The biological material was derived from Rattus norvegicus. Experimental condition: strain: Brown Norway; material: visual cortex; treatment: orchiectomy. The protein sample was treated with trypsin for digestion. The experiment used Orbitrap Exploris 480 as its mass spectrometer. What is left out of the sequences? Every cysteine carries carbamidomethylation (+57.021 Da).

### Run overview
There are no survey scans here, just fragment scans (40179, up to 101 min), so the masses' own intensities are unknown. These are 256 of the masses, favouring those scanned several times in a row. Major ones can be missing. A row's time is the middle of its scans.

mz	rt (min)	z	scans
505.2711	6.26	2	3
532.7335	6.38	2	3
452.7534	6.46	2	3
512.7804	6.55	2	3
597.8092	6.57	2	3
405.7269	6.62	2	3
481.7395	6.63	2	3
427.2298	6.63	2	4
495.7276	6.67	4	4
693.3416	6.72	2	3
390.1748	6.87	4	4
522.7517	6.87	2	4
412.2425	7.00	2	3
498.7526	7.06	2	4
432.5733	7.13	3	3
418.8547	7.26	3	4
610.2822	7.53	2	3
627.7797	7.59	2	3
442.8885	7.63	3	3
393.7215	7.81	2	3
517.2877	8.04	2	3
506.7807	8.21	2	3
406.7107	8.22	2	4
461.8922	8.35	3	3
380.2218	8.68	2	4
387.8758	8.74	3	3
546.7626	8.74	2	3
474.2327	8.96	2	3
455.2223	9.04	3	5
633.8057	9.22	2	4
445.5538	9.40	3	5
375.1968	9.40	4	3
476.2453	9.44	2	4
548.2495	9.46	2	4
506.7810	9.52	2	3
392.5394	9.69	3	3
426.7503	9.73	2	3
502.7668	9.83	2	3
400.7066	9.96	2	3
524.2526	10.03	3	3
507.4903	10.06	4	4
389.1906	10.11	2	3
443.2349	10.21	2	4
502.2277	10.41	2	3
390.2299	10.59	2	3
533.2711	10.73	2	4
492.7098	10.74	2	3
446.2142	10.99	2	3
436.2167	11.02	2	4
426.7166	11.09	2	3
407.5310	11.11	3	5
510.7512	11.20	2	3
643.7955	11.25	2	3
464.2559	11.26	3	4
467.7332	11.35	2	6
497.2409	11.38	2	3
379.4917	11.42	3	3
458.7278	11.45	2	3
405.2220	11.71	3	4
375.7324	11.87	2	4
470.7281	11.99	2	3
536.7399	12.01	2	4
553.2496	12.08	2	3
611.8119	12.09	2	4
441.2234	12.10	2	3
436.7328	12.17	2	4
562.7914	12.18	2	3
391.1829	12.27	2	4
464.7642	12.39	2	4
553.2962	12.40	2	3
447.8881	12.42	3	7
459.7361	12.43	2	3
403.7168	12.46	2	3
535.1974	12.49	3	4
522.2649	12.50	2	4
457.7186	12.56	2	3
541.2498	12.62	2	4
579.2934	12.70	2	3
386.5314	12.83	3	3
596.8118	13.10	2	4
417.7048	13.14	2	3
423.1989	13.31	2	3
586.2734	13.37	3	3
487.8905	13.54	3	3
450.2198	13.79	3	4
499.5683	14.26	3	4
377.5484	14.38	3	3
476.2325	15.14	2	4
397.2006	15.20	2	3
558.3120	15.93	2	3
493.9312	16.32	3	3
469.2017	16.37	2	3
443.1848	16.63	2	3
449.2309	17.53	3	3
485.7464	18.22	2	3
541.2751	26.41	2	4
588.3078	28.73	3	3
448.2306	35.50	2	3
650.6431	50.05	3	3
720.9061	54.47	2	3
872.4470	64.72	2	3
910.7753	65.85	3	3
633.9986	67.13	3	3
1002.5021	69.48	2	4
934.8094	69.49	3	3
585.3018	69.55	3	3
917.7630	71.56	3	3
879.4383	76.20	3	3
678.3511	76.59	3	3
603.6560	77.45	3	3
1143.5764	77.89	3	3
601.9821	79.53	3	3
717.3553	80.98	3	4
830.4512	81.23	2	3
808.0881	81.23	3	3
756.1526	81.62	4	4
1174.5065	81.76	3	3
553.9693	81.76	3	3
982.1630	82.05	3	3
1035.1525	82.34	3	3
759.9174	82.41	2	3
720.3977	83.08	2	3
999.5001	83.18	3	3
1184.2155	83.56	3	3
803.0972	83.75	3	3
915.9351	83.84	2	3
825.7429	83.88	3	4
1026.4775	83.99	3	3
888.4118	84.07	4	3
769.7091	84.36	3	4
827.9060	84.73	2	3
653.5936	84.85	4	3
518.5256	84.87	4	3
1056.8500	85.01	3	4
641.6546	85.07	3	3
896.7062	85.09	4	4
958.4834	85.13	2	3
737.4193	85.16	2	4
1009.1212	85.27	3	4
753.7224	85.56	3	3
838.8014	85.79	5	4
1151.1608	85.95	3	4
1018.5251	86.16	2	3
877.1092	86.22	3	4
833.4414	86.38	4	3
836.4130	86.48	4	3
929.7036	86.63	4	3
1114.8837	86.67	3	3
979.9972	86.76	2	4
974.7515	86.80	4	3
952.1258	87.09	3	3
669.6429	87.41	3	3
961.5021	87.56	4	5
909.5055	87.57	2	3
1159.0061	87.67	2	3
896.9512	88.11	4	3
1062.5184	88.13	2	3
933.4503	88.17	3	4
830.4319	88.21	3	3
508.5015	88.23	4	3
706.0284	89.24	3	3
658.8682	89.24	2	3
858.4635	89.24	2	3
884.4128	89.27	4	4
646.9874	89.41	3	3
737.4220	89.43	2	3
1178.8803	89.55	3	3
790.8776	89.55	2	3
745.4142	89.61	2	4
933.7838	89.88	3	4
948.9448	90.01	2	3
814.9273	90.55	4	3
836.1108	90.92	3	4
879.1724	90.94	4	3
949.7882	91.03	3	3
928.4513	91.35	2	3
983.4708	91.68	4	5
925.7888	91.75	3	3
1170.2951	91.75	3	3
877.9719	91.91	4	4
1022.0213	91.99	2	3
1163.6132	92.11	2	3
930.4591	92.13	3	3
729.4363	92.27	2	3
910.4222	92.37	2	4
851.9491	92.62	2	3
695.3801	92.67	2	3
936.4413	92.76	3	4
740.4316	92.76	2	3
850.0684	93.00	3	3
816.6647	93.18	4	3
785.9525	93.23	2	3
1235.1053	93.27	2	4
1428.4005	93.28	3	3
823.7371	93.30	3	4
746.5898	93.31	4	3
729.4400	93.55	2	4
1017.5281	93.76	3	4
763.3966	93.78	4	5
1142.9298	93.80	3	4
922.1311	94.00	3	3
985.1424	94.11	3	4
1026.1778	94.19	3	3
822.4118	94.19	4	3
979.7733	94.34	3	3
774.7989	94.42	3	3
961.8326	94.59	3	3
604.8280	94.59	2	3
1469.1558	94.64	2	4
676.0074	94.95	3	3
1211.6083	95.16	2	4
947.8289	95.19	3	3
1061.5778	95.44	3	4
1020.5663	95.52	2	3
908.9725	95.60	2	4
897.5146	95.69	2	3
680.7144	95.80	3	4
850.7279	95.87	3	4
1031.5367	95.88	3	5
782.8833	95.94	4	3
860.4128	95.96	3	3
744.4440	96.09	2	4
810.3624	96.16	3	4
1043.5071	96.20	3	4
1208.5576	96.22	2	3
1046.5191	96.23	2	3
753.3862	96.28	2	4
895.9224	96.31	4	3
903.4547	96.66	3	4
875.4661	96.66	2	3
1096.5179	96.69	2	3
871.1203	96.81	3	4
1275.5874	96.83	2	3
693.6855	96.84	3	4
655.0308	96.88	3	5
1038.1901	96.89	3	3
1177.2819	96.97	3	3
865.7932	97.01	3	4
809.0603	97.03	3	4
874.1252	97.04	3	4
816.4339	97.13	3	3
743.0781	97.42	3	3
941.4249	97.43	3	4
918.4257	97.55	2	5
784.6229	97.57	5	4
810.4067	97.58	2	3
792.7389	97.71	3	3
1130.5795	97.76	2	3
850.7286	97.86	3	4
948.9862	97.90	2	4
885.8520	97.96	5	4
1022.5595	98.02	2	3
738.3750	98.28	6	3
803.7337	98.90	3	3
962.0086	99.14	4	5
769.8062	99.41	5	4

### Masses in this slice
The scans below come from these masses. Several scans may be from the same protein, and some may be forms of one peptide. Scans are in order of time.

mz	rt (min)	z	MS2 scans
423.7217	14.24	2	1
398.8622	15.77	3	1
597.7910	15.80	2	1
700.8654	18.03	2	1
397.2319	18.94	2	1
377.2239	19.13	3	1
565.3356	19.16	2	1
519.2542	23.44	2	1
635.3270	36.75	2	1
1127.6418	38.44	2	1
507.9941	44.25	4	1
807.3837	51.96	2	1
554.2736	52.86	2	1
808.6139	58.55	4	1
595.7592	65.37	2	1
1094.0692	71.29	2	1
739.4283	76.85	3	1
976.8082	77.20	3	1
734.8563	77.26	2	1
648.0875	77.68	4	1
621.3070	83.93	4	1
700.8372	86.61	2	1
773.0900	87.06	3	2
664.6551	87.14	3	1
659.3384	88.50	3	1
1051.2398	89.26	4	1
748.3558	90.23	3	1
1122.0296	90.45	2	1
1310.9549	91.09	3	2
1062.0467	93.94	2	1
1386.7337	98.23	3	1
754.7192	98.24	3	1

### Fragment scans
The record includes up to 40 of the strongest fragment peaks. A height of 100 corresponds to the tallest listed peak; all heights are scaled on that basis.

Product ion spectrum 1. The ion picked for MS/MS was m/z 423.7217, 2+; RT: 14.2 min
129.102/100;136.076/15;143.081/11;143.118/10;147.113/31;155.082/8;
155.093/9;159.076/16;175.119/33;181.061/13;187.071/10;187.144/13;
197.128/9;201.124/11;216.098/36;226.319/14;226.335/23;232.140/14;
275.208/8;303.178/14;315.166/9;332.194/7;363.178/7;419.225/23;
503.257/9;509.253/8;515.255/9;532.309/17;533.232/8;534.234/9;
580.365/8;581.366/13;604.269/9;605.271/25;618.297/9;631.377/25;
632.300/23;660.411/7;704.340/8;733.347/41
Best candidate: ITEEQAR (leaning, 70%) / LTEAEQR (doubtful, 5%)
More than one sequence is compatible with the scan.
Source protein: Disks large homolog 4 (Dlg4, P31016), if the peptide is right
Fragment assignments for the leading candidate: 175.12 = y1, 187.14 = a2, 197.13 = b2-H2O, 503.26 = y4, 632.30 = y5, 733.35 = y6

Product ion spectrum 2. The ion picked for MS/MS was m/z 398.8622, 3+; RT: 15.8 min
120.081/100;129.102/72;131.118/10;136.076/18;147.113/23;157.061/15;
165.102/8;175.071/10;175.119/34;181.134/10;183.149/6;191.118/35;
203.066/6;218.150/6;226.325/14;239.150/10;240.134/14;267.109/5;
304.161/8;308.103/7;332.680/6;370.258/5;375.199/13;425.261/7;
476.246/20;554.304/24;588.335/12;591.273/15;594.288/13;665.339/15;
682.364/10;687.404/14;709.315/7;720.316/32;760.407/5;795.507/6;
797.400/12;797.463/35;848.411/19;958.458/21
Best candidate: AFQKEDTAER (confident, 99%)
Source protein: Pro-MCH (Pmch, P14200)
Fragment assignments: 120.08 = imm. F, 175.12 = y1, 191.12 = a2, 304.16 = y2, 375.20 = y3, 476.25 = y4, 591.27 = y5, 720.32 = y6, 848.41 = y7, 958.46 = y8-H2O

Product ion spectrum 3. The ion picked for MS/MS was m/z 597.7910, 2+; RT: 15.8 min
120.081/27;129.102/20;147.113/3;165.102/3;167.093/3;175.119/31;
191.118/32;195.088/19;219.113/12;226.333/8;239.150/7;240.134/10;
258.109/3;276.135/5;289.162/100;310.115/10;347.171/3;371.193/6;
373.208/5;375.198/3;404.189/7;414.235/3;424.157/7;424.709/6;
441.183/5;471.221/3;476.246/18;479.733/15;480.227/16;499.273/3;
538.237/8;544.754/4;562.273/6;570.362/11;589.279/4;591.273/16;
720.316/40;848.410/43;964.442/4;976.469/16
The same neutral mass as scan 2, at another charge and at about the same time. The peaks in common include that scan's y1, y3, y4, y5, y6 and y7.
Best candidate: AFQKEDTAER (confident, 99%)
Source protein: Pro-MCH (Pmch, P14200)
Fragment assignments: 120.08 = imm. F, 175.12 = y1, 191.12 = a2, 219.11 = b2, 276.14 = int. FQ, 347.17 = b3, 375.20 = y3, 424.71 = y7 2+, 476.25 = y4, 479.73 = y8-H2O 2+, 480.23 = y8-NH3 2+, 562.27 = y9 2+, 589.28 = parent-NH3 2+, 591.27 = y5, 720.32 = y6, 848.41 = y7, 976.47 = y8

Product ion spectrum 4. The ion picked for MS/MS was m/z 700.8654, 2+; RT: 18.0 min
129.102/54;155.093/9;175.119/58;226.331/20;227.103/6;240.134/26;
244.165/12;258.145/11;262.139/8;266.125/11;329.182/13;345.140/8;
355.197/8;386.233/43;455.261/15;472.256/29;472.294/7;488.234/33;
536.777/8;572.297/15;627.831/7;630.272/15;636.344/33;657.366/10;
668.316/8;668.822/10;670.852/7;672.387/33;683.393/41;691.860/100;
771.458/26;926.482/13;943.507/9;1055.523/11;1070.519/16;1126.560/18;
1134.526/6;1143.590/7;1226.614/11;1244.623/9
Best candidate: EKAEGDAAALNRR (confident, 99%)
Source protein: Tropomyosin alpha-4 chain (Tpm4, P09495)
Fragment assignments: 175.12 = y1, 240.13 = b2-H2O, 258.15 = b2, 329.18 = b3, 386.23 = y7 2+, 472.26 = y9 2+, 536.78 = y10 2+, 572.30 = y11 2+, 627.83 = y12-NH3 2+, 630.27 = b6, 636.34 = y12 2+, 683.39 = y6-NH3, 691.86 = parent-H2O 2+, 771.46 = y7, 926.48 = y9-NH3, 943.51 = y9, 1055.52 = y10-NH3, 1070.52 = b11, 1126.56 = y11-NH3, 1143.59 = y11, 1226.61 = b12

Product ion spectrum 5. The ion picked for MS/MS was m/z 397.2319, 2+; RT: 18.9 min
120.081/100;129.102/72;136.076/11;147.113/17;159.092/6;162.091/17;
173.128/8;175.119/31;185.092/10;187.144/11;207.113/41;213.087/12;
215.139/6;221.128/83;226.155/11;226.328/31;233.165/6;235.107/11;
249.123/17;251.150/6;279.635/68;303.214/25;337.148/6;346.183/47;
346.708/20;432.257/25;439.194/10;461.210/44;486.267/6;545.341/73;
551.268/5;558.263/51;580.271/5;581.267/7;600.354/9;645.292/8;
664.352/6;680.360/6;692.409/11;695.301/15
Best candidate: TFIGTVR (confident, 98%)
Source protein: RCG27287, isoform CRA_a (Slc12a6, A6HP46)
Fragment assignments: 120.08 = imm. F, 175.12 = y1, 221.13 = a2, 249.12 = b2, 346.71 = y6 2+, 432.26 = y4, 545.34 = y5, 692.41 = y6

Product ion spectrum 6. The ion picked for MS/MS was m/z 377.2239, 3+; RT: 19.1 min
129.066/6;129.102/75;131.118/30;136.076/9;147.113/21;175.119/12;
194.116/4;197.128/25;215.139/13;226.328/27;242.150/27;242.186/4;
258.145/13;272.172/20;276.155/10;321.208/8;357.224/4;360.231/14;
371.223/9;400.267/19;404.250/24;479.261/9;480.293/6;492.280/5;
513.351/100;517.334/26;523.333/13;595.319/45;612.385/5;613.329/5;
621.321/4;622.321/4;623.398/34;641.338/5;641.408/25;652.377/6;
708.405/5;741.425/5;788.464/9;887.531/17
Best candidate: EIVRDIKEK (confident, 99%)
Source protein: Actin, cytoplasmic 2 (Actg1, P63259) (or a close relative)
Fragment assignments: 129.10 = y1-H2O, 147.11 = y1, 194.12 = y3-NH3 2+, 215.14 = a2, 258.15 = y2-H2O, 276.16 = y2, 371.22 = parent-H2O 3+, 404.25 = y3, 480.29 = b4-H2O, 492.28 = b8 2+, 517.33 = y4, 595.32 = b5-H2O, 613.33 = b5, 708.41 = b6-H2O, 788.46 = y6, 887.53 = y7

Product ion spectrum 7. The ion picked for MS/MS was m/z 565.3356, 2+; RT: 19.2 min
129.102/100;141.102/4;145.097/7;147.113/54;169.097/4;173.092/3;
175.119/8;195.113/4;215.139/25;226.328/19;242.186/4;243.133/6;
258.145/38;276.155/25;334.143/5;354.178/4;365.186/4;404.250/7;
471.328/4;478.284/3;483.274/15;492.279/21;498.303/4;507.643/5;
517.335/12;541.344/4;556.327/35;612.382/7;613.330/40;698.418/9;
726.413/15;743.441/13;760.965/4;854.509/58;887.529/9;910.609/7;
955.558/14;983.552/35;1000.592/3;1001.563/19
The same neutral mass as scan 6, at another charge and at about the same time. Recurring here: that scan's b5, b8 2+, y1, y2, y3, y4 and y7.
Best candidate: EIVRDIKEK (fairly confident, 90%)
Source protein: Actin, cytoplasmic 2 (Actg1, P63259) (or a close relative)
Fragment assignments: 129.10 = y1-H2O, 147.11 = y1, 215.14 = a2, 242.19 = int. IK, 243.13 = b2, 258.15 = y2-H2O, 276.16 = y2, 404.25 = y3, 483.27 = b8-H2O 2+, 492.28 = b8 2+, 498.30 = b4, 517.34 = y4, 556.33 = parent-H2O 2+, 613.33 = b5, 698.42 = a6, 726.41 = b6, 854.51 = b7, 887.53 = y7, 955.56 = a8, 983.55 = b8

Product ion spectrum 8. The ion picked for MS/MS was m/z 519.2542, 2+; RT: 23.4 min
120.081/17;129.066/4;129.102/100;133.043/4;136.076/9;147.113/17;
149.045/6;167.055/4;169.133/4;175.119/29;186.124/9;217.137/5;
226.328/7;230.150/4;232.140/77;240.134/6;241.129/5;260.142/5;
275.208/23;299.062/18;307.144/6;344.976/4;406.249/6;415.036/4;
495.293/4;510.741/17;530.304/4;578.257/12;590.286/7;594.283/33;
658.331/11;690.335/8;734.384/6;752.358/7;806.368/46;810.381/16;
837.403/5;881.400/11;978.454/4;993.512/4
Best candidate: REYEIDGR (confident, 99%)
Source protein: Disks large homolog 4 (Dlg4, P31016)
Fragment assignments: 136.08 = imm. Y, 175.12 = y1, 232.14 = y2, 510.74 = parent-NH3 2+, 578.26 = b4, 752.36 = y6, 806.37 = b6, 881.40 = y7

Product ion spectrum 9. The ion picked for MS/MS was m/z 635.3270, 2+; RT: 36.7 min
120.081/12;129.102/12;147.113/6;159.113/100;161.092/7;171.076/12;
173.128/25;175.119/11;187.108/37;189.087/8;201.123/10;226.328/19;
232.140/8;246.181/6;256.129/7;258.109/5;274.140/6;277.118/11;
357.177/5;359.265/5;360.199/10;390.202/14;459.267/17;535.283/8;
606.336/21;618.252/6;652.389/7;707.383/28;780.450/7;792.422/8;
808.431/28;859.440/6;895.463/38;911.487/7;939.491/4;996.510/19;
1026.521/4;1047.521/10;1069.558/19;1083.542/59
Best candidate: SVSTSTTFVQGR (confident, 99%)
Source protein: DnaJ heat shock protein family (Hsp40) member B2 (Dnajb2, A0A8I6A3U5)
Fragment assignments: 120.08 = imm. F, 159.11 = a2, 161.09 = int. ST-CO, 171.08 = int. ST-H2O, 175.12 = y1, 187.11 = b2, 189.09 = int. ST, 232.14 = y2, 256.13 = b3-H2O, 274.14 = b3, 357.18 = b4-H2O, 360.20 = y3, 459.27 = y4, 606.34 = y5, 707.38 = y6, 808.43 = y7, 895.46 = y8, 996.51 = y9, 1083.54 = y10
Probably co-isolated: TVSAMQHVLQR (2+, m/z 635.34): 201.12 = b2, 652.39 = y5, 780.45 = y6, 911.49 = y7, 1069.56 = y9

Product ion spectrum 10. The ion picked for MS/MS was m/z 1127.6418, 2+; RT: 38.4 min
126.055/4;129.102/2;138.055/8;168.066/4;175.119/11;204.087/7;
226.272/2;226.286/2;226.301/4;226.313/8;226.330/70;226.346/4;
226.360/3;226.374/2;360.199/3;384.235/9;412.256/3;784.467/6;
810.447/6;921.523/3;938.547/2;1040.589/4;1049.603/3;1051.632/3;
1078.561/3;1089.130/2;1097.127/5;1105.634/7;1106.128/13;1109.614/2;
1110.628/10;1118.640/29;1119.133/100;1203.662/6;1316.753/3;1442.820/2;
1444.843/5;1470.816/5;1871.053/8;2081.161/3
Best candidate: QVRPVTEKLPANHPLLTGQR (fairly confident, 90%)
Source protein: V-type proton ATPase catalytic subunit A (Atp6v1a, A0A1W2Q641)
Fragment assignments: 175.12 = y1, 360.20 = y3, 384.24 = b3, 784.47 = y7, 810.45 = b7, 921.52 = y8, 938.55 = b8, 1040.59 = b19 2+, 1051.63 = b9, 1118.64 = parent-H2O 2+, 1119.13 = parent-NH3 2+, 1203.66 = y11, 1316.75 = y12, 1442.82 = a13, 1444.84 = y13, 1470.82 = b13, 1871.05 = y17

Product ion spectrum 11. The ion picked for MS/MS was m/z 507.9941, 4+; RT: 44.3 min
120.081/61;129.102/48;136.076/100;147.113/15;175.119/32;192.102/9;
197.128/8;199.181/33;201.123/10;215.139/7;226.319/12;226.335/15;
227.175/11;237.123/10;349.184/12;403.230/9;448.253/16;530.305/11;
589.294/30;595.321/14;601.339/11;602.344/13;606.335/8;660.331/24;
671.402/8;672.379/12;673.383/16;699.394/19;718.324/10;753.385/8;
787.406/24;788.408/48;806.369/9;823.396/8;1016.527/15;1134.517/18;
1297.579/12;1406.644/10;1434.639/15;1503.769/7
Best candidate: REYEIDGRDYHFVSSR (fairly confident, 90%)
Source protein: Disks large homolog 4 (Dlg4, P31016)
Fragment assignments: 120.08 = imm. F, 136.08 = imm. Y, 175.12 = y1, 349.18 = y3, 448.25 = y4, 595.32 = y5, 806.37 = b6, 1134.52 = b9, 1297.58 = b10, 1406.64 = a11, 1434.64 = b11

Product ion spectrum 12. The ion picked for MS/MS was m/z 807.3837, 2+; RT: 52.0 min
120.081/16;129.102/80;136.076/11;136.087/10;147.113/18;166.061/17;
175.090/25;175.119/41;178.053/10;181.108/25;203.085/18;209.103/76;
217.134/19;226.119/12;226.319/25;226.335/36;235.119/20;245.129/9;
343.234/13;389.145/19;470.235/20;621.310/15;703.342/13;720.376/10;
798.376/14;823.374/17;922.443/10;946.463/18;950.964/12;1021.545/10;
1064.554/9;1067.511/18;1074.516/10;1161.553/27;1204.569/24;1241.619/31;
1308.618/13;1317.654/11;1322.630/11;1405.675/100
Best candidate: AHPFSQSFSSYSIR (fairly confident, 90%)
Source protein: Tumor protein D52-like 2, isoform CRA_b (Tpd52l2, A6KM07)
Fragment assignments: 120.08 = imm. F, 136.08 = imm. Y, 175.12 = y1, 181.11 = a2, 209.10 = b2, 217.13 = int. PF-CO, 235.12 = int. HP, 245.13 = int. PF, 703.34 = y12 2+, 798.38 = parent-H2O 2+, 946.46 = y8, 1074.52 = y9, 1161.55 = y10, 1308.62 = y11, 1405.68 = y12

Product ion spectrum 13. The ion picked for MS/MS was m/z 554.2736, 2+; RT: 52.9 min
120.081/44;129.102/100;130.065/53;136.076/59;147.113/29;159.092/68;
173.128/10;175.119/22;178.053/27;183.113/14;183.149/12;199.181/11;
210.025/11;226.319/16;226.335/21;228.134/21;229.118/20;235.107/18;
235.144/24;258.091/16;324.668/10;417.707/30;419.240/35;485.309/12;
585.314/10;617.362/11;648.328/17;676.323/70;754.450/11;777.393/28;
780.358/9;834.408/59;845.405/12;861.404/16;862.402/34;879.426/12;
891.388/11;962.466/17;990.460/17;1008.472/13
Best candidate: VYRPCWQV (confident, 99%)
Source protein: Pro-MCH (Pmch, P14200)
Fragment assignments: 136.08 = imm. Y, 159.09 = imm. W, 228.13 = y2-H2O, 229.12 = y2-NH3, 235.14 = a2, 419.24 = b3, 648.33 = a5, 676.32 = b5, 834.41 = a6, 845.41 = y6, 862.40 = b6, 962.47 = a7, 990.46 = b7, 1008.47 = y7

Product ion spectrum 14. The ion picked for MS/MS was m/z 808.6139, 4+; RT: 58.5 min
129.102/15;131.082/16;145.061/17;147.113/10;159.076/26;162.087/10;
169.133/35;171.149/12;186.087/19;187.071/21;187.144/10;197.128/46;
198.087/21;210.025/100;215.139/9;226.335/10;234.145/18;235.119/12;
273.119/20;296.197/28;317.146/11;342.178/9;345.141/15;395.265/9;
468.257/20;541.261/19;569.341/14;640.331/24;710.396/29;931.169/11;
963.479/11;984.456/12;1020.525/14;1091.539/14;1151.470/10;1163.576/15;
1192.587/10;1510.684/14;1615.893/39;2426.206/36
Best candidate: STSENKEEDMLSGTETDASHGLSDPNLNPR (tentative, 60%)
Source protein: Leucine rich repeat containing 47 (Lrrc47, F1LT49), if the peptide is right
Fragment assignments: 710.40 = y6, 984.46 = y19 2+, 1151.47 = b10

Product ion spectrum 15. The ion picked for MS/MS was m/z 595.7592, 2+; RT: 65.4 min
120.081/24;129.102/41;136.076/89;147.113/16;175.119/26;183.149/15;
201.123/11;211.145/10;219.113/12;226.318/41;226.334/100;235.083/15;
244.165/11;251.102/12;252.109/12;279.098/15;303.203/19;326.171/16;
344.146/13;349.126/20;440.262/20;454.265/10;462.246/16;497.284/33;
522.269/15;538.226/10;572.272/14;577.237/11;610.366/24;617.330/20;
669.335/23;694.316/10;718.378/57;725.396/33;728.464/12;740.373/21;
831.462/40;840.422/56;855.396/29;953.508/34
Best candidate: GDYDAFFEAR (confident, 99%)
Source protein: SH3 domain-binding glutamic acid-rich-like protein 1 (Sh3bgrl, A0A8I6GHH3)
Fragment assignments: 120.08 = imm. F, 136.08 = imm. Y, 175.12 = y1, 522.27 = y4, 669.34 = y5, 740.37 = y6, 855.40 = y7
Probably co-isolated: KPIDYTILDDIGHGVK (3+, m/z 595.32): 147.11 = y1, 303.20 = y3, 440.26 = y4, 454.27 = b4, 497.28 = y5, 610.37 = y6, 617.33 = b5, 718.38 = b6, 725.40 = y7, 831.46 = b7, 840.42 = y8, 953.51 = y9

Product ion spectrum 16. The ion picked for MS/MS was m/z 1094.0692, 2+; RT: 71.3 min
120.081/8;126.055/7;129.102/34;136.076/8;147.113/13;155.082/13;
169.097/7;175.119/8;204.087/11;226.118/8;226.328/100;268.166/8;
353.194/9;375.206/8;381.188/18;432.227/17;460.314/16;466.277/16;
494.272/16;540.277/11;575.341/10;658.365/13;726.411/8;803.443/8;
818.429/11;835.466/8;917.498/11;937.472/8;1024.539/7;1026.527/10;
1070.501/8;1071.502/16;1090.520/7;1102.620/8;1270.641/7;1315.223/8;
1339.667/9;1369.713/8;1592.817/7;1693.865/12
Best candidate: VGSHITGGDIYGIVNEN[+0.9840]SLIK (fairly confident, 90%)
Source protein: V-type proton ATPase catalytic subunit A (Atp6v1a, A0A1W2Q641)
Fragment assignments: 129.10 = a2, 136.08 = imm. Y, 147.11 = y1, 226.12 = b3-H2O, 353.19 = a4, 381.19 = b4, 460.31 = y4, 466.28 = a5, 494.27 = b5, 575.34 = y5, 818.43 = y7, 917.50 = y8, 937.47 = b10, 1270.64 = b13, 1369.71 = b14, 1592.82 = y15, 1693.87 = y16

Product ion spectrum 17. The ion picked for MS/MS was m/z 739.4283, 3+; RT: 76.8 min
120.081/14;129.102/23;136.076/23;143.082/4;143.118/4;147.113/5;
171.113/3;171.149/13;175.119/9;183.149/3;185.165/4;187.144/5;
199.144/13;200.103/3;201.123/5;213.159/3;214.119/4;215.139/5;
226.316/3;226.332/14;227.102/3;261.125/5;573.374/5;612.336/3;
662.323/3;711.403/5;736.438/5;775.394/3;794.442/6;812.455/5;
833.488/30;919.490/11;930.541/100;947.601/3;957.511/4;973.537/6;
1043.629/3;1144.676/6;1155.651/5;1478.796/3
Best candidate: VVYPSKADLVTLPPYVTVVR (fairly confident, 90%)
Source protein: Leucine rich repeat containing 47 (Lrrc47, F1LT49)
Fragment assignments: 136.08 = imm. Y, 171.15 = a2, 175.12 = y1, 185.17 = int. LV-CO, 187.14 = int. TL-CO, 199.14 = b2, 201.12 = int. VT, 213.16 = int. LV, 215.14 = int. TL, 261.13 = int. YP, 573.37 = y5, 612.34 = int. PSKADL, 736.44 = y6, 833.49 = y7, 930.54 = y8, 973.54 = b9, 1043.63 = y9, 1144.68 = y10, 1155.65 = b11-H2O

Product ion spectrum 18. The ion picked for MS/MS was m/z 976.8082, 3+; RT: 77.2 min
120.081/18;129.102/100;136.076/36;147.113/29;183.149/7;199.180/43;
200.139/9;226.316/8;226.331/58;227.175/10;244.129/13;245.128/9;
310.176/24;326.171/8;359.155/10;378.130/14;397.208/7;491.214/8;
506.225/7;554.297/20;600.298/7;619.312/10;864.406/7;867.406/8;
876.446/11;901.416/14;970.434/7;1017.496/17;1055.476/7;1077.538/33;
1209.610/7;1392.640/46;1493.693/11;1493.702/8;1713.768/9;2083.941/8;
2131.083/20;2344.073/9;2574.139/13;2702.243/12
Best candidate: LIKDDFLQQNGYTPYDRFCPFYK (confident, 99%)
Source protein: V-type proton ATPase catalytic subunit A (Atp6v1a, A0A1W2Q641)
Fragment assignments: 120.08 = imm. F, 129.10 = y1-H2O, 136.08 = imm. Y, 147.11 = y1, 199.18 = a2, 227.18 = b2, 244.13 = int. KD, 245.13 = int. PF, 310.18 = y2, 359.16 = int. KDD, 378.13 = int. DDF, 491.21 = int. DDFL, 506.23 = int. KDDF, 554.30 = y4, 901.42 = y21 3+, 1017.50 = y7, 1392.64 = y10, 1493.69 = y11, 1713.77 = y13, 2083.94 = y16, 2344.07 = y18, 2574.14 = y20, 2702.24 = y21
Probably co-isolated: NLDKEYLPIGGLADFCK (2+, m/z 976.99): 600.30 = b5, 867.41 = y8, 876.45 = b7, 1077.54 = y10

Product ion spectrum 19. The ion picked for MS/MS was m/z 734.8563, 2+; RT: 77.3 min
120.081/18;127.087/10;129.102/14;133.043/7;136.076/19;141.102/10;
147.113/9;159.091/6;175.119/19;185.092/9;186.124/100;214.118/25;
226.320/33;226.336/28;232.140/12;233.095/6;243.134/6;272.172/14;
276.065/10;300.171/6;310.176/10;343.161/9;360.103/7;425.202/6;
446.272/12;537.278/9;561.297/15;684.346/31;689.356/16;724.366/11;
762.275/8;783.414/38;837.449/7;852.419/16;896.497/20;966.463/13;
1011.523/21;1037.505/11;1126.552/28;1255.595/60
Best candidate: NVEDDIVFNTFR (confident, 99%)
Source protein: Pro-MCH (Pmch, P14200)
Fragment assignments: 120.08 = imm. F, 175.12 = y1, 186.12 = a2, 214.12 = b2, 343.16 = b3, 360.10 = int. EDD, 537.28 = y4, 684.35 = y5, 783.41 = y6, 896.50 = y7, 1011.52 = y8, 1126.55 = y9, 1255.60 = y10
Probably co-isolated: EMEENFALEAANYQDTIGR (3+, m/z 734.33): 232.14 = y2, 446.27 = y4, 561.30 = y5, 689.36 = y6, 852.42 = y7, 966.46 = y8, 1037.51 = y9

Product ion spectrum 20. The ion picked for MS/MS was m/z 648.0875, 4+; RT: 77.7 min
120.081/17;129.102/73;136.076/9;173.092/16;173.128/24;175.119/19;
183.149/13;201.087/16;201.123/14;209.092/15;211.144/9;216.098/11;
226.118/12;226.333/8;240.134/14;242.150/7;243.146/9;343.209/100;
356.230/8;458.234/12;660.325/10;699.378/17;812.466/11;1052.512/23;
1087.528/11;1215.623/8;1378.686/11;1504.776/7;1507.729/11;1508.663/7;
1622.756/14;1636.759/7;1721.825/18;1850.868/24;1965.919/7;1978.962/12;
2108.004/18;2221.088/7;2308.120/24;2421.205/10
Best candidate: AEVSELKSSDLEEELKNVTNNLK (tentative, 60%)
Source protein: Tropomyosin alpha-4 chain (Tpm4, P09495), if the peptide is right
Fragment assignments: 129.10 = y1-H2O, 173.09 = a2, 201.09 = b2, 356.23 = y3-H2O

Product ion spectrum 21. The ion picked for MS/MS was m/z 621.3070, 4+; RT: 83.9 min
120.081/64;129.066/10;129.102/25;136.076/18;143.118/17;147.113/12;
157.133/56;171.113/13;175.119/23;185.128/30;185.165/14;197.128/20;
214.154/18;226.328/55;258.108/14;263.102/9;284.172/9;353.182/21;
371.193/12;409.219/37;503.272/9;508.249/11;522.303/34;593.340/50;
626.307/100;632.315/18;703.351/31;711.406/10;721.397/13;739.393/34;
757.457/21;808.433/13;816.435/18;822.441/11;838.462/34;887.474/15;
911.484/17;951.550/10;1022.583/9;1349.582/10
Best candidate: ALFDYDKTKDCGFLSQALSFR (fairly confident, 90%)
Source protein: Disks large homolog 4 (Dlg4, P31016)
Fragment assignments: 120.08 = imm. F, 136.08 = imm. Y, 157.13 = a2, 175.12 = y1, 185.13 = b2, 409.22 = y3, 522.30 = y4, 593.34 = y5, 721.40 = y6, 808.43 = y7
Probably co-isolated: QIQELVEAIVLPMNHK (3+, m/z 621.34): 147.11 = y1, 284.17 = y2, 626.31 = y5, 711.41 = b6, 739.39 = y6, 838.46 = y7, 911.48 = b8, 951.55 = y8, 1022.58 = y9

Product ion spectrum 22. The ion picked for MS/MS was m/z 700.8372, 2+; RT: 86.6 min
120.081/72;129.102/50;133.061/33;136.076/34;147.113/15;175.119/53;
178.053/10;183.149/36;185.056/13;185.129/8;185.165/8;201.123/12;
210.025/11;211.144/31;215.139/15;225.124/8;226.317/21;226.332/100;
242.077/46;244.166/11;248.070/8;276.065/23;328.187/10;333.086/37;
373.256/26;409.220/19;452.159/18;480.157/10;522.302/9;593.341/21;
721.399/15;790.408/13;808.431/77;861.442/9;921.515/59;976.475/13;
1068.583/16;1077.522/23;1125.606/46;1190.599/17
Relative to scan 21, this peptide measures about 1081.54 Da lighter. Recurring here: that scan's y1, y3, y4, y5, y6 and y7.
Best candidate: DCGFLSQALSFR (confident, 99%)
Source protein: Disks large homolog 4 (Dlg4, P31016)
Fragment assignments: 120.08 = imm. F, 175.12 = y1, 185.13 = int. AL, 201.12 = int. LS, 248.07 = a2, 276.07 = b2, 333.09 = b3, 409.22 = y3, 452.16 = a4, 480.16 = b4, 522.30 = y4, 593.34 = y5, 721.40 = y6, 808.43 = y7, 921.52 = y8, 1068.58 = y9, 1125.61 = y10

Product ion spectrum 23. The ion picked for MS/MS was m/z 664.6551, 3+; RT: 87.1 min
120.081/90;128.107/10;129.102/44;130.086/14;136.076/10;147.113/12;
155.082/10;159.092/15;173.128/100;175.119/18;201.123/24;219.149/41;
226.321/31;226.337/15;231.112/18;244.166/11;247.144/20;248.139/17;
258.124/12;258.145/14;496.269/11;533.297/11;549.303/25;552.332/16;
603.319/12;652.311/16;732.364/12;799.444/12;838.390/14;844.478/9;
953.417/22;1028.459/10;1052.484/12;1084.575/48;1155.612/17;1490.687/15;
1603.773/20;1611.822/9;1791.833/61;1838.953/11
Best candidate: TVGMLSNMISFYDMARR (fairly confident, 90%)
Source protein: V-type proton ATPase catalytic subunit A (Atp6v1a, A0A1W2Q641)
Fragment assignments: 120.08 = imm. F, 136.08 = imm. Y, 173.13 = a2, 175.12 = y1, 201.12 = b2, 258.15 = b3, 533.30 = y4, 1028.46 = y8-NH3, 1490.69 = y12, 1603.77 = y13, 1791.83 = y15

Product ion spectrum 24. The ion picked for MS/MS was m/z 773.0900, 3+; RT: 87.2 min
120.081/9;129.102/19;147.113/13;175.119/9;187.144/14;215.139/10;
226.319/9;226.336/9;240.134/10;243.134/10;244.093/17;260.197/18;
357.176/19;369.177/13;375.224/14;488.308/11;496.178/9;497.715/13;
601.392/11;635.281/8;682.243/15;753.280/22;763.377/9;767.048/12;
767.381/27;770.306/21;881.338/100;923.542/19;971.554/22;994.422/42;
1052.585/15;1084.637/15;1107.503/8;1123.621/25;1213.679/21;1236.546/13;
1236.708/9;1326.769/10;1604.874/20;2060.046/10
Best candidate: QDLLTAAPAAEIAEGLNLHTIR (fairly confident, 90%)
Source protein: ADP-ribosylation factor-like protein 3 (Arl3, P37996)
Fragment assignments: 175.12 = y1, 244.09 = b2, 357.18 = b3, 923.54 = y8, 1052.59 = y9, 1123.62 = y10, 1236.71 = y11, 1604.87 = y15

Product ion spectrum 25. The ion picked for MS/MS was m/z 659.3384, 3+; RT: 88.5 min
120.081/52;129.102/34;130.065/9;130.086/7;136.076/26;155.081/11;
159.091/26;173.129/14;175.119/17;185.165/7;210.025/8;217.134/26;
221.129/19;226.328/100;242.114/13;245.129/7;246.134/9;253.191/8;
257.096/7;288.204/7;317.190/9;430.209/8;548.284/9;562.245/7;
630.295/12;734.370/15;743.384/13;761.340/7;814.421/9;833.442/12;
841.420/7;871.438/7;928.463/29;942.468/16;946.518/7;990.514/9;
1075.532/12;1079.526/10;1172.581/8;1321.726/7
Best candidate: TFLEYLDYEKDALSIR (tentative, 60%)
Source protein: Rab3 GTPase-activating protein non-catalytic subunit (Rab3gap2, Q5U1Z0), if the peptide is right
Fragment assignments: 120.08 = imm. F, 136.08 = imm. Y, 175.12 = y1, 221.13 = a2, 288.20 = y2, 734.37 = y12-H2O 2+, 743.38 = y12 2+

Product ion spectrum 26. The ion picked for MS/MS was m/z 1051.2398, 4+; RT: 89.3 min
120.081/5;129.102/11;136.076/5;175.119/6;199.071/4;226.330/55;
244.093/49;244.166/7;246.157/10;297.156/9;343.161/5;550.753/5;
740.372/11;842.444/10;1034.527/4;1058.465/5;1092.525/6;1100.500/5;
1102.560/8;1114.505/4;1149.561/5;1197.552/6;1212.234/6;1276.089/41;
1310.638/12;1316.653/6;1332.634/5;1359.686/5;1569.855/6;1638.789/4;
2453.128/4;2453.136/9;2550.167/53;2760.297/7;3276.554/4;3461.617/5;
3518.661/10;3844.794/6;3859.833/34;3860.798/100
Best candidate: ENVPEDSRPPTGYPLPPQIFNESQYRGDYDAFFEAR (fairly confident, 90%)
Source protein: SH3 domain-binding glutamic acid-rich-like protein 1 (Sh3bgrl, A0A8I6GHH3)
Fragment assignments: 120.08 = imm. F, 136.08 = imm. Y, 175.12 = y1, 244.09 = b2, 246.16 = y2, 343.16 = b3, 740.37 = y6, 1092.53 = y28 3+, 1114.51 = y18 2+, 2453.13 = y20, 2550.17 = y21, 2760.30 = y23, 3518.66 = y30, 3859.83 = y33

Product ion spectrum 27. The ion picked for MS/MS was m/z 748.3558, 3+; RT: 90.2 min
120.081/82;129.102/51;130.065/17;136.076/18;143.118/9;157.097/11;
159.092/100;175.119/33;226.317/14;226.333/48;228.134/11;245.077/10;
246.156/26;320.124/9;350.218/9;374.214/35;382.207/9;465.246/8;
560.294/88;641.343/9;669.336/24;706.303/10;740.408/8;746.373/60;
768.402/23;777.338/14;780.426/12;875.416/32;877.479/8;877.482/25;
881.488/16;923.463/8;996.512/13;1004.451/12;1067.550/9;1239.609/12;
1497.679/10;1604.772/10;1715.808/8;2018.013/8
Best candidate: FGDVLHVIDAGDEEWWQAR (confident, 99%)
Source protein: Disks large homolog 4 (Dlg4, P31016)
Fragment assignments: 120.08 = imm. F, 159.09 = imm. W, 175.12 = y1, 245.08 = int. DE, 246.16 = y2, 320.12 = b3, 350.22 = int. VLH, 374.21 = y3, 465.25 = int. DVLH, 560.29 = y4, 641.34 = a6, 669.34 = b6, 740.41 = a7, 746.37 = y5, 768.40 = b7, 875.42 = y6, 881.49 = b8, 996.51 = b9, 1004.45 = y7, 1067.55 = b10, 1239.61 = b12, 1497.68 = b14

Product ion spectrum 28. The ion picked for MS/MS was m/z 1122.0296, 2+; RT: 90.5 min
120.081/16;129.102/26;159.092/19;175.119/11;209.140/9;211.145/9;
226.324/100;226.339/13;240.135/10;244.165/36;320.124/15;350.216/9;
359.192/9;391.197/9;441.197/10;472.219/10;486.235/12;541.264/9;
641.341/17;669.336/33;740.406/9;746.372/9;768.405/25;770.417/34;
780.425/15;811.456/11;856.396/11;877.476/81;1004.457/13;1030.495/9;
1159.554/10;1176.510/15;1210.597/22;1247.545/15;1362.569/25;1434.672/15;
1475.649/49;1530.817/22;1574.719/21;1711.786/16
Same neutral mass as scan 27, in a different charge state and at about the same time. Shared peaks include that scan's b3, b6, b7, y1, y5 and y7.
Best candidate: FGDVLHVIDAGDEEWWQAR (confident, 99%)
Source protein: Disks large homolog 4 (Dlg4, P31016)
Fragment assignments: 120.08 = imm. F, 159.09 = imm. W, 175.12 = y1, 320.12 = b3, 350.22 = int. VLH, 641.34 = a6, 669.34 = b6, 740.41 = a7, 746.37 = y5, 768.41 = b7, 856.40 = y14 2+, 1004.46 = y7, 1176.51 = y9, 1247.55 = y10, 1362.57 = y11, 1475.65 = y12, 1574.72 = y13, 1711.79 = y14

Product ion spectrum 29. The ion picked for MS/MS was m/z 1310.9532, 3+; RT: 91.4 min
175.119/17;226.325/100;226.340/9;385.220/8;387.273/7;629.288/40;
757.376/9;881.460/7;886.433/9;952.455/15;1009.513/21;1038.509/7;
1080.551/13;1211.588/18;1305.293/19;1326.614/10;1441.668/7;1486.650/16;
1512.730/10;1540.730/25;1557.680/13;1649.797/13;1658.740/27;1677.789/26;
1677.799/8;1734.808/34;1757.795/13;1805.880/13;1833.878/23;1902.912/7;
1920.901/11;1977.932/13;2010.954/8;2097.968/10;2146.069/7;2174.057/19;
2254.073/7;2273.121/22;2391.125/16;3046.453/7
Best candidate: IRDEDKESTFGYVHGVSGPVVTACDMAGAAMYELVR (confident, 99%)
Source protein: V-type proton ATPase catalytic subunit A (Atp6v1a, A0A1W2Q641)
Fragment assignments: 175.12 = y1, 385.22 = b3, 387.27 = y3, 629.29 = b5, 757.38 = b6, 881.46 = y7, 886.43 = b7, 952.46 = b17-NH3 2+, 1009.51 = y9, 1080.55 = y10, 1211.59 = y11, 1305.29 = parent-NH3 3+, 1326.61 = y12, 1441.67 = b12, 1486.65 = y13, 1512.73 = a13, 1540.73 = b13, 1557.68 = y14, 1649.80 = a14, 1658.74 = y15, 1677.79 = b14, 1734.81 = b15, 1757.80 = y16, 1805.88 = a16, 1833.88 = b16, 1902.91 = b17-H2O, 1920.90 = b17, 1977.93 = b18, 2010.95 = y19, 2097.97 = y20, 2146.07 = a20, 2174.06 = b20, 2254.07 = y22, 2273.12 = b21, 2391.13 = y23

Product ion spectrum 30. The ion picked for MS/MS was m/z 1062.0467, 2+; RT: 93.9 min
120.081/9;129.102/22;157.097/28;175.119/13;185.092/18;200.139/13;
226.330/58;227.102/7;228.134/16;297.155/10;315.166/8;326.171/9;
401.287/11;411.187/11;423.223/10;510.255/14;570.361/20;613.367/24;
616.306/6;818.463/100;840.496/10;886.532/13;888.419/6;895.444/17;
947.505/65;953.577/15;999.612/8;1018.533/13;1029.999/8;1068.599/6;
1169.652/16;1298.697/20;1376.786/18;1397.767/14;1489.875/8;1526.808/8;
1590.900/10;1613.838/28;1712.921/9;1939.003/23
Best candidate: SPPEVSEVETDLGAVPDLLR (confident, 99%)
Source protein: Rab3 GTPase-activating protein non-catalytic subunit (Rab3gap2, Q5U1Z0)
Fragment assignments: 157.10 = a2, 175.12 = y1, 185.09 = b2, 326.17 = int. PEV, 401.29 = y3, 411.19 = b4, 423.22 = int. PPEV, 510.26 = b5, 613.37 = y5, 840.50 = y8, 953.58 = y9, 1018.53 = y19 2+, 1068.60 = y10, 1169.65 = y11, 1298.70 = y12, 1397.77 = y13, 1526.81 = y14, 1613.84 = y15, 1712.92 = y16, 1939.00 = y18
Probably co-isolated: NLSFATIYDVLSTKPVLNK (2+, m/z 1062.09): 228.13 = b2, 315.17 = b3, 570.36 = y5, 886.53 = y8, 1376.79 = y12, 1590.90 = y14

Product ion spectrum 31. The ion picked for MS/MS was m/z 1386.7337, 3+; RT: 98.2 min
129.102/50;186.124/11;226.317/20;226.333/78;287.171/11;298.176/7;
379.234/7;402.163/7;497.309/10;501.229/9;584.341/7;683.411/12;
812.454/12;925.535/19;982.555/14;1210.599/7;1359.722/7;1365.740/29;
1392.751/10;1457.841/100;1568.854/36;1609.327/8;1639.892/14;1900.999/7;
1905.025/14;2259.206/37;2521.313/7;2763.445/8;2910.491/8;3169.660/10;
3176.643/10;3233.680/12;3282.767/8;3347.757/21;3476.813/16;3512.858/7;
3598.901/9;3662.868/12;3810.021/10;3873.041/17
Best candidate: TGKPLSVELGPGIM[+15.9949]GAIFDGIQRPLSDISSQTQSIYIPR (fairly confident, 90%)
Source protein: V-type proton ATPase catalytic subunit A (Atp6v1a, A0A1W2Q641)
Fragment assignments: 287.17 = b3, 298.18 = int. PLS, 497.31 = b5, 584.34 = b6, 683.41 = b7, 812.45 = b8, 925.54 = b9, 982.56 = b10, 1392.75 = y12, 2259.21 = y20, 2521.31 = y22, 3169.66 = y30-CH4SO, 3176.64 = y29, 3233.68 = y30, 3282.77 = y31-CH4SO

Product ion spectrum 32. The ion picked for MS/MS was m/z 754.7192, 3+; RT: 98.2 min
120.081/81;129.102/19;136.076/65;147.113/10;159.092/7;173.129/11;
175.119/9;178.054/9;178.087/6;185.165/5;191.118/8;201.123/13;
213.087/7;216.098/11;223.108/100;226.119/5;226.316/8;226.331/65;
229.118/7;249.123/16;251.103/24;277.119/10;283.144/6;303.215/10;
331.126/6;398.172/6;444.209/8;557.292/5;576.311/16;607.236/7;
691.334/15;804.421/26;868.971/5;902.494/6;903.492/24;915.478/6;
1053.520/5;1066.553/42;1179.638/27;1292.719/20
Best candidate: SYFENTDILIYVIDSADRK (fairly confident, 90%)
Source protein: ADP-ribosylation factor-like protein 3 (Arl3, P37996)
Fragment assignments: 120.08 = imm. F, 129.10 = y1-H2O, 136.08 = imm. Y, 147.11 = y1, 201.12 = int. DI-CO, 216.10 = int. NT, 223.11 = a2, 229.12 = int. DI, 249.12 = int. FE-CO, 251.10 = b2, 277.12 = int. FE, 303.22 = y2, 331.13 = int. NTD, 398.17 = b3, 444.21 = int. NTDI, 576.31 = y5, 691.33 = y6, 804.42 = y7, 903.49 = y8, 1066.55 = y9, 1179.64 = y10, 1292.72 = y11

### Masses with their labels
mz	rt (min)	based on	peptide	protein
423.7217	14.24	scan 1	ITEEQAR (uncertain)	Dlg4, if the peptide is right
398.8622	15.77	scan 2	AFQKEDTAER	Pmch
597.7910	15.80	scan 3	AFQKEDTAER	Pmch
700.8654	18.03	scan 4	EKAEGDAAALNRR	Tpm4
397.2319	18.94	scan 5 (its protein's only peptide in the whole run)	TFIGTVR	Slc12a6 (rests on one peptide)
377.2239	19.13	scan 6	EIVRDIKEK	Actg1 (or a close relative)
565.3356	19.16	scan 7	EIVRDIKEK	Actg1 (or a close relative)
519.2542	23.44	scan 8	REYEIDGR	Dlg4
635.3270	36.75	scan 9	SVSTSTTFVQGR	Dnajb2
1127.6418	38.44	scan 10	QVRPVTEKLPANHPLLTGQR	Atp6v1a
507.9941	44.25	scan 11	REYEIDGRDYHFVSSR	Dlg4
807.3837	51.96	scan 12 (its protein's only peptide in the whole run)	AHPFSQSFSSYSIR	Tpd52l2 (rests on one peptide)
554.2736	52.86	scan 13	VYRPCWQV	Pmch
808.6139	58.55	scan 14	STSENKEEDMLSGTETDASHGLSDPNLNPR (uncertain)	Lrrc47, if the peptide is right
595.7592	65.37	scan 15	GDYDAFFEAR	Sh3bgrl
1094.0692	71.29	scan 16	VGSHITGGDIYGIVNEN[+0.9840]SLIK	Atp6v1a
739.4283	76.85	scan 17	VVYPSKADLVTLPPYVTVVR	Lrrc47
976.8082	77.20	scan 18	LIKDDFLQQNGYTPYDRFCPFYK	Atp6v1a
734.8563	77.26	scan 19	NVEDDIVFNTFR	Pmch
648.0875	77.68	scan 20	AEVSELKSSDLEEELKNVTNNLK (uncertain)	Tpm4, if the peptide is right
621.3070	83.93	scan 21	ALFDYDKTKDCGFLSQALSFR	Dlg4
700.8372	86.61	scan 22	DCGFLSQALSFR	Dlg4
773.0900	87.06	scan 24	QDLLTAAPAAEIAEGLNLHTIR	Arl3
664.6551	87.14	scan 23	TVGMLSNMISFYDMARR	Atp6v1a
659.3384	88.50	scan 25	TFLEYLDYEKDALSIR (uncertain)	Rab3gap2, if the peptide is right
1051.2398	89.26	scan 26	ENVPEDSRPPTGYPLPPQIFNESQYRGDYDAFFEAR	Sh3bgrl
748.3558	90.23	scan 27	FGDVLHVIDAGDEEWWQAR	Dlg4
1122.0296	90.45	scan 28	FGDVLHVIDAGDEEWWQAR	Dlg4
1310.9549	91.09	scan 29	IRDEDKESTFGYVHGVSGPVVTACDMAGAAMYELVR	Atp6v1a
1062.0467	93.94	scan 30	SPPEVSEVETDLGAVPDLLR	Rab3gap2
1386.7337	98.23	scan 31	TGKPLSVELGPGIM[+15.9949]GAIFDGIQRPLSDISSQTQSIYIPR	Atp6v1a
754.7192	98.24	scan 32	SYFENTDILIYVIDSADRK	Arl3

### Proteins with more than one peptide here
- Scans 2, 3, 13 and 19: 3 peptides of Pro-MCH (Pmch, P14200). These scans cover residues 32-43, 47-56 and 158-165 of its 165 residues.
- Scans 8, 11, 21, 22, 27 and 28: 5 peptides of Disks large homolog 4 (Dlg4, P31016). These scans cover residues 435-474 and 571-586 of its 724 residues. Scan 1 may belong here too.
- Scans 10, 16, 18, 23, 29 and 31: 6 peptides of V-type proton ATPase catalytic subunit A (Atp6v1a, A0A1W2Q641). These scans cover residues 55-90, 128-166, 189-209, 259-278 and 560-599 of its 663 residues.
- Scans 15 and 26: 2 peptides of SH3 domain-binding glutamic acid-rich-like protein 1 (Sh3bgrl, A0A8I6GHH3). These scans cover residues 177-212 of its 240 residues.
- Scans 24 and 32: 2 peptides of ADP-ribosylation factor-like protein 3 (Arl3, P37996). These scans cover residues 80-98 and 128-149 of its 182 residues.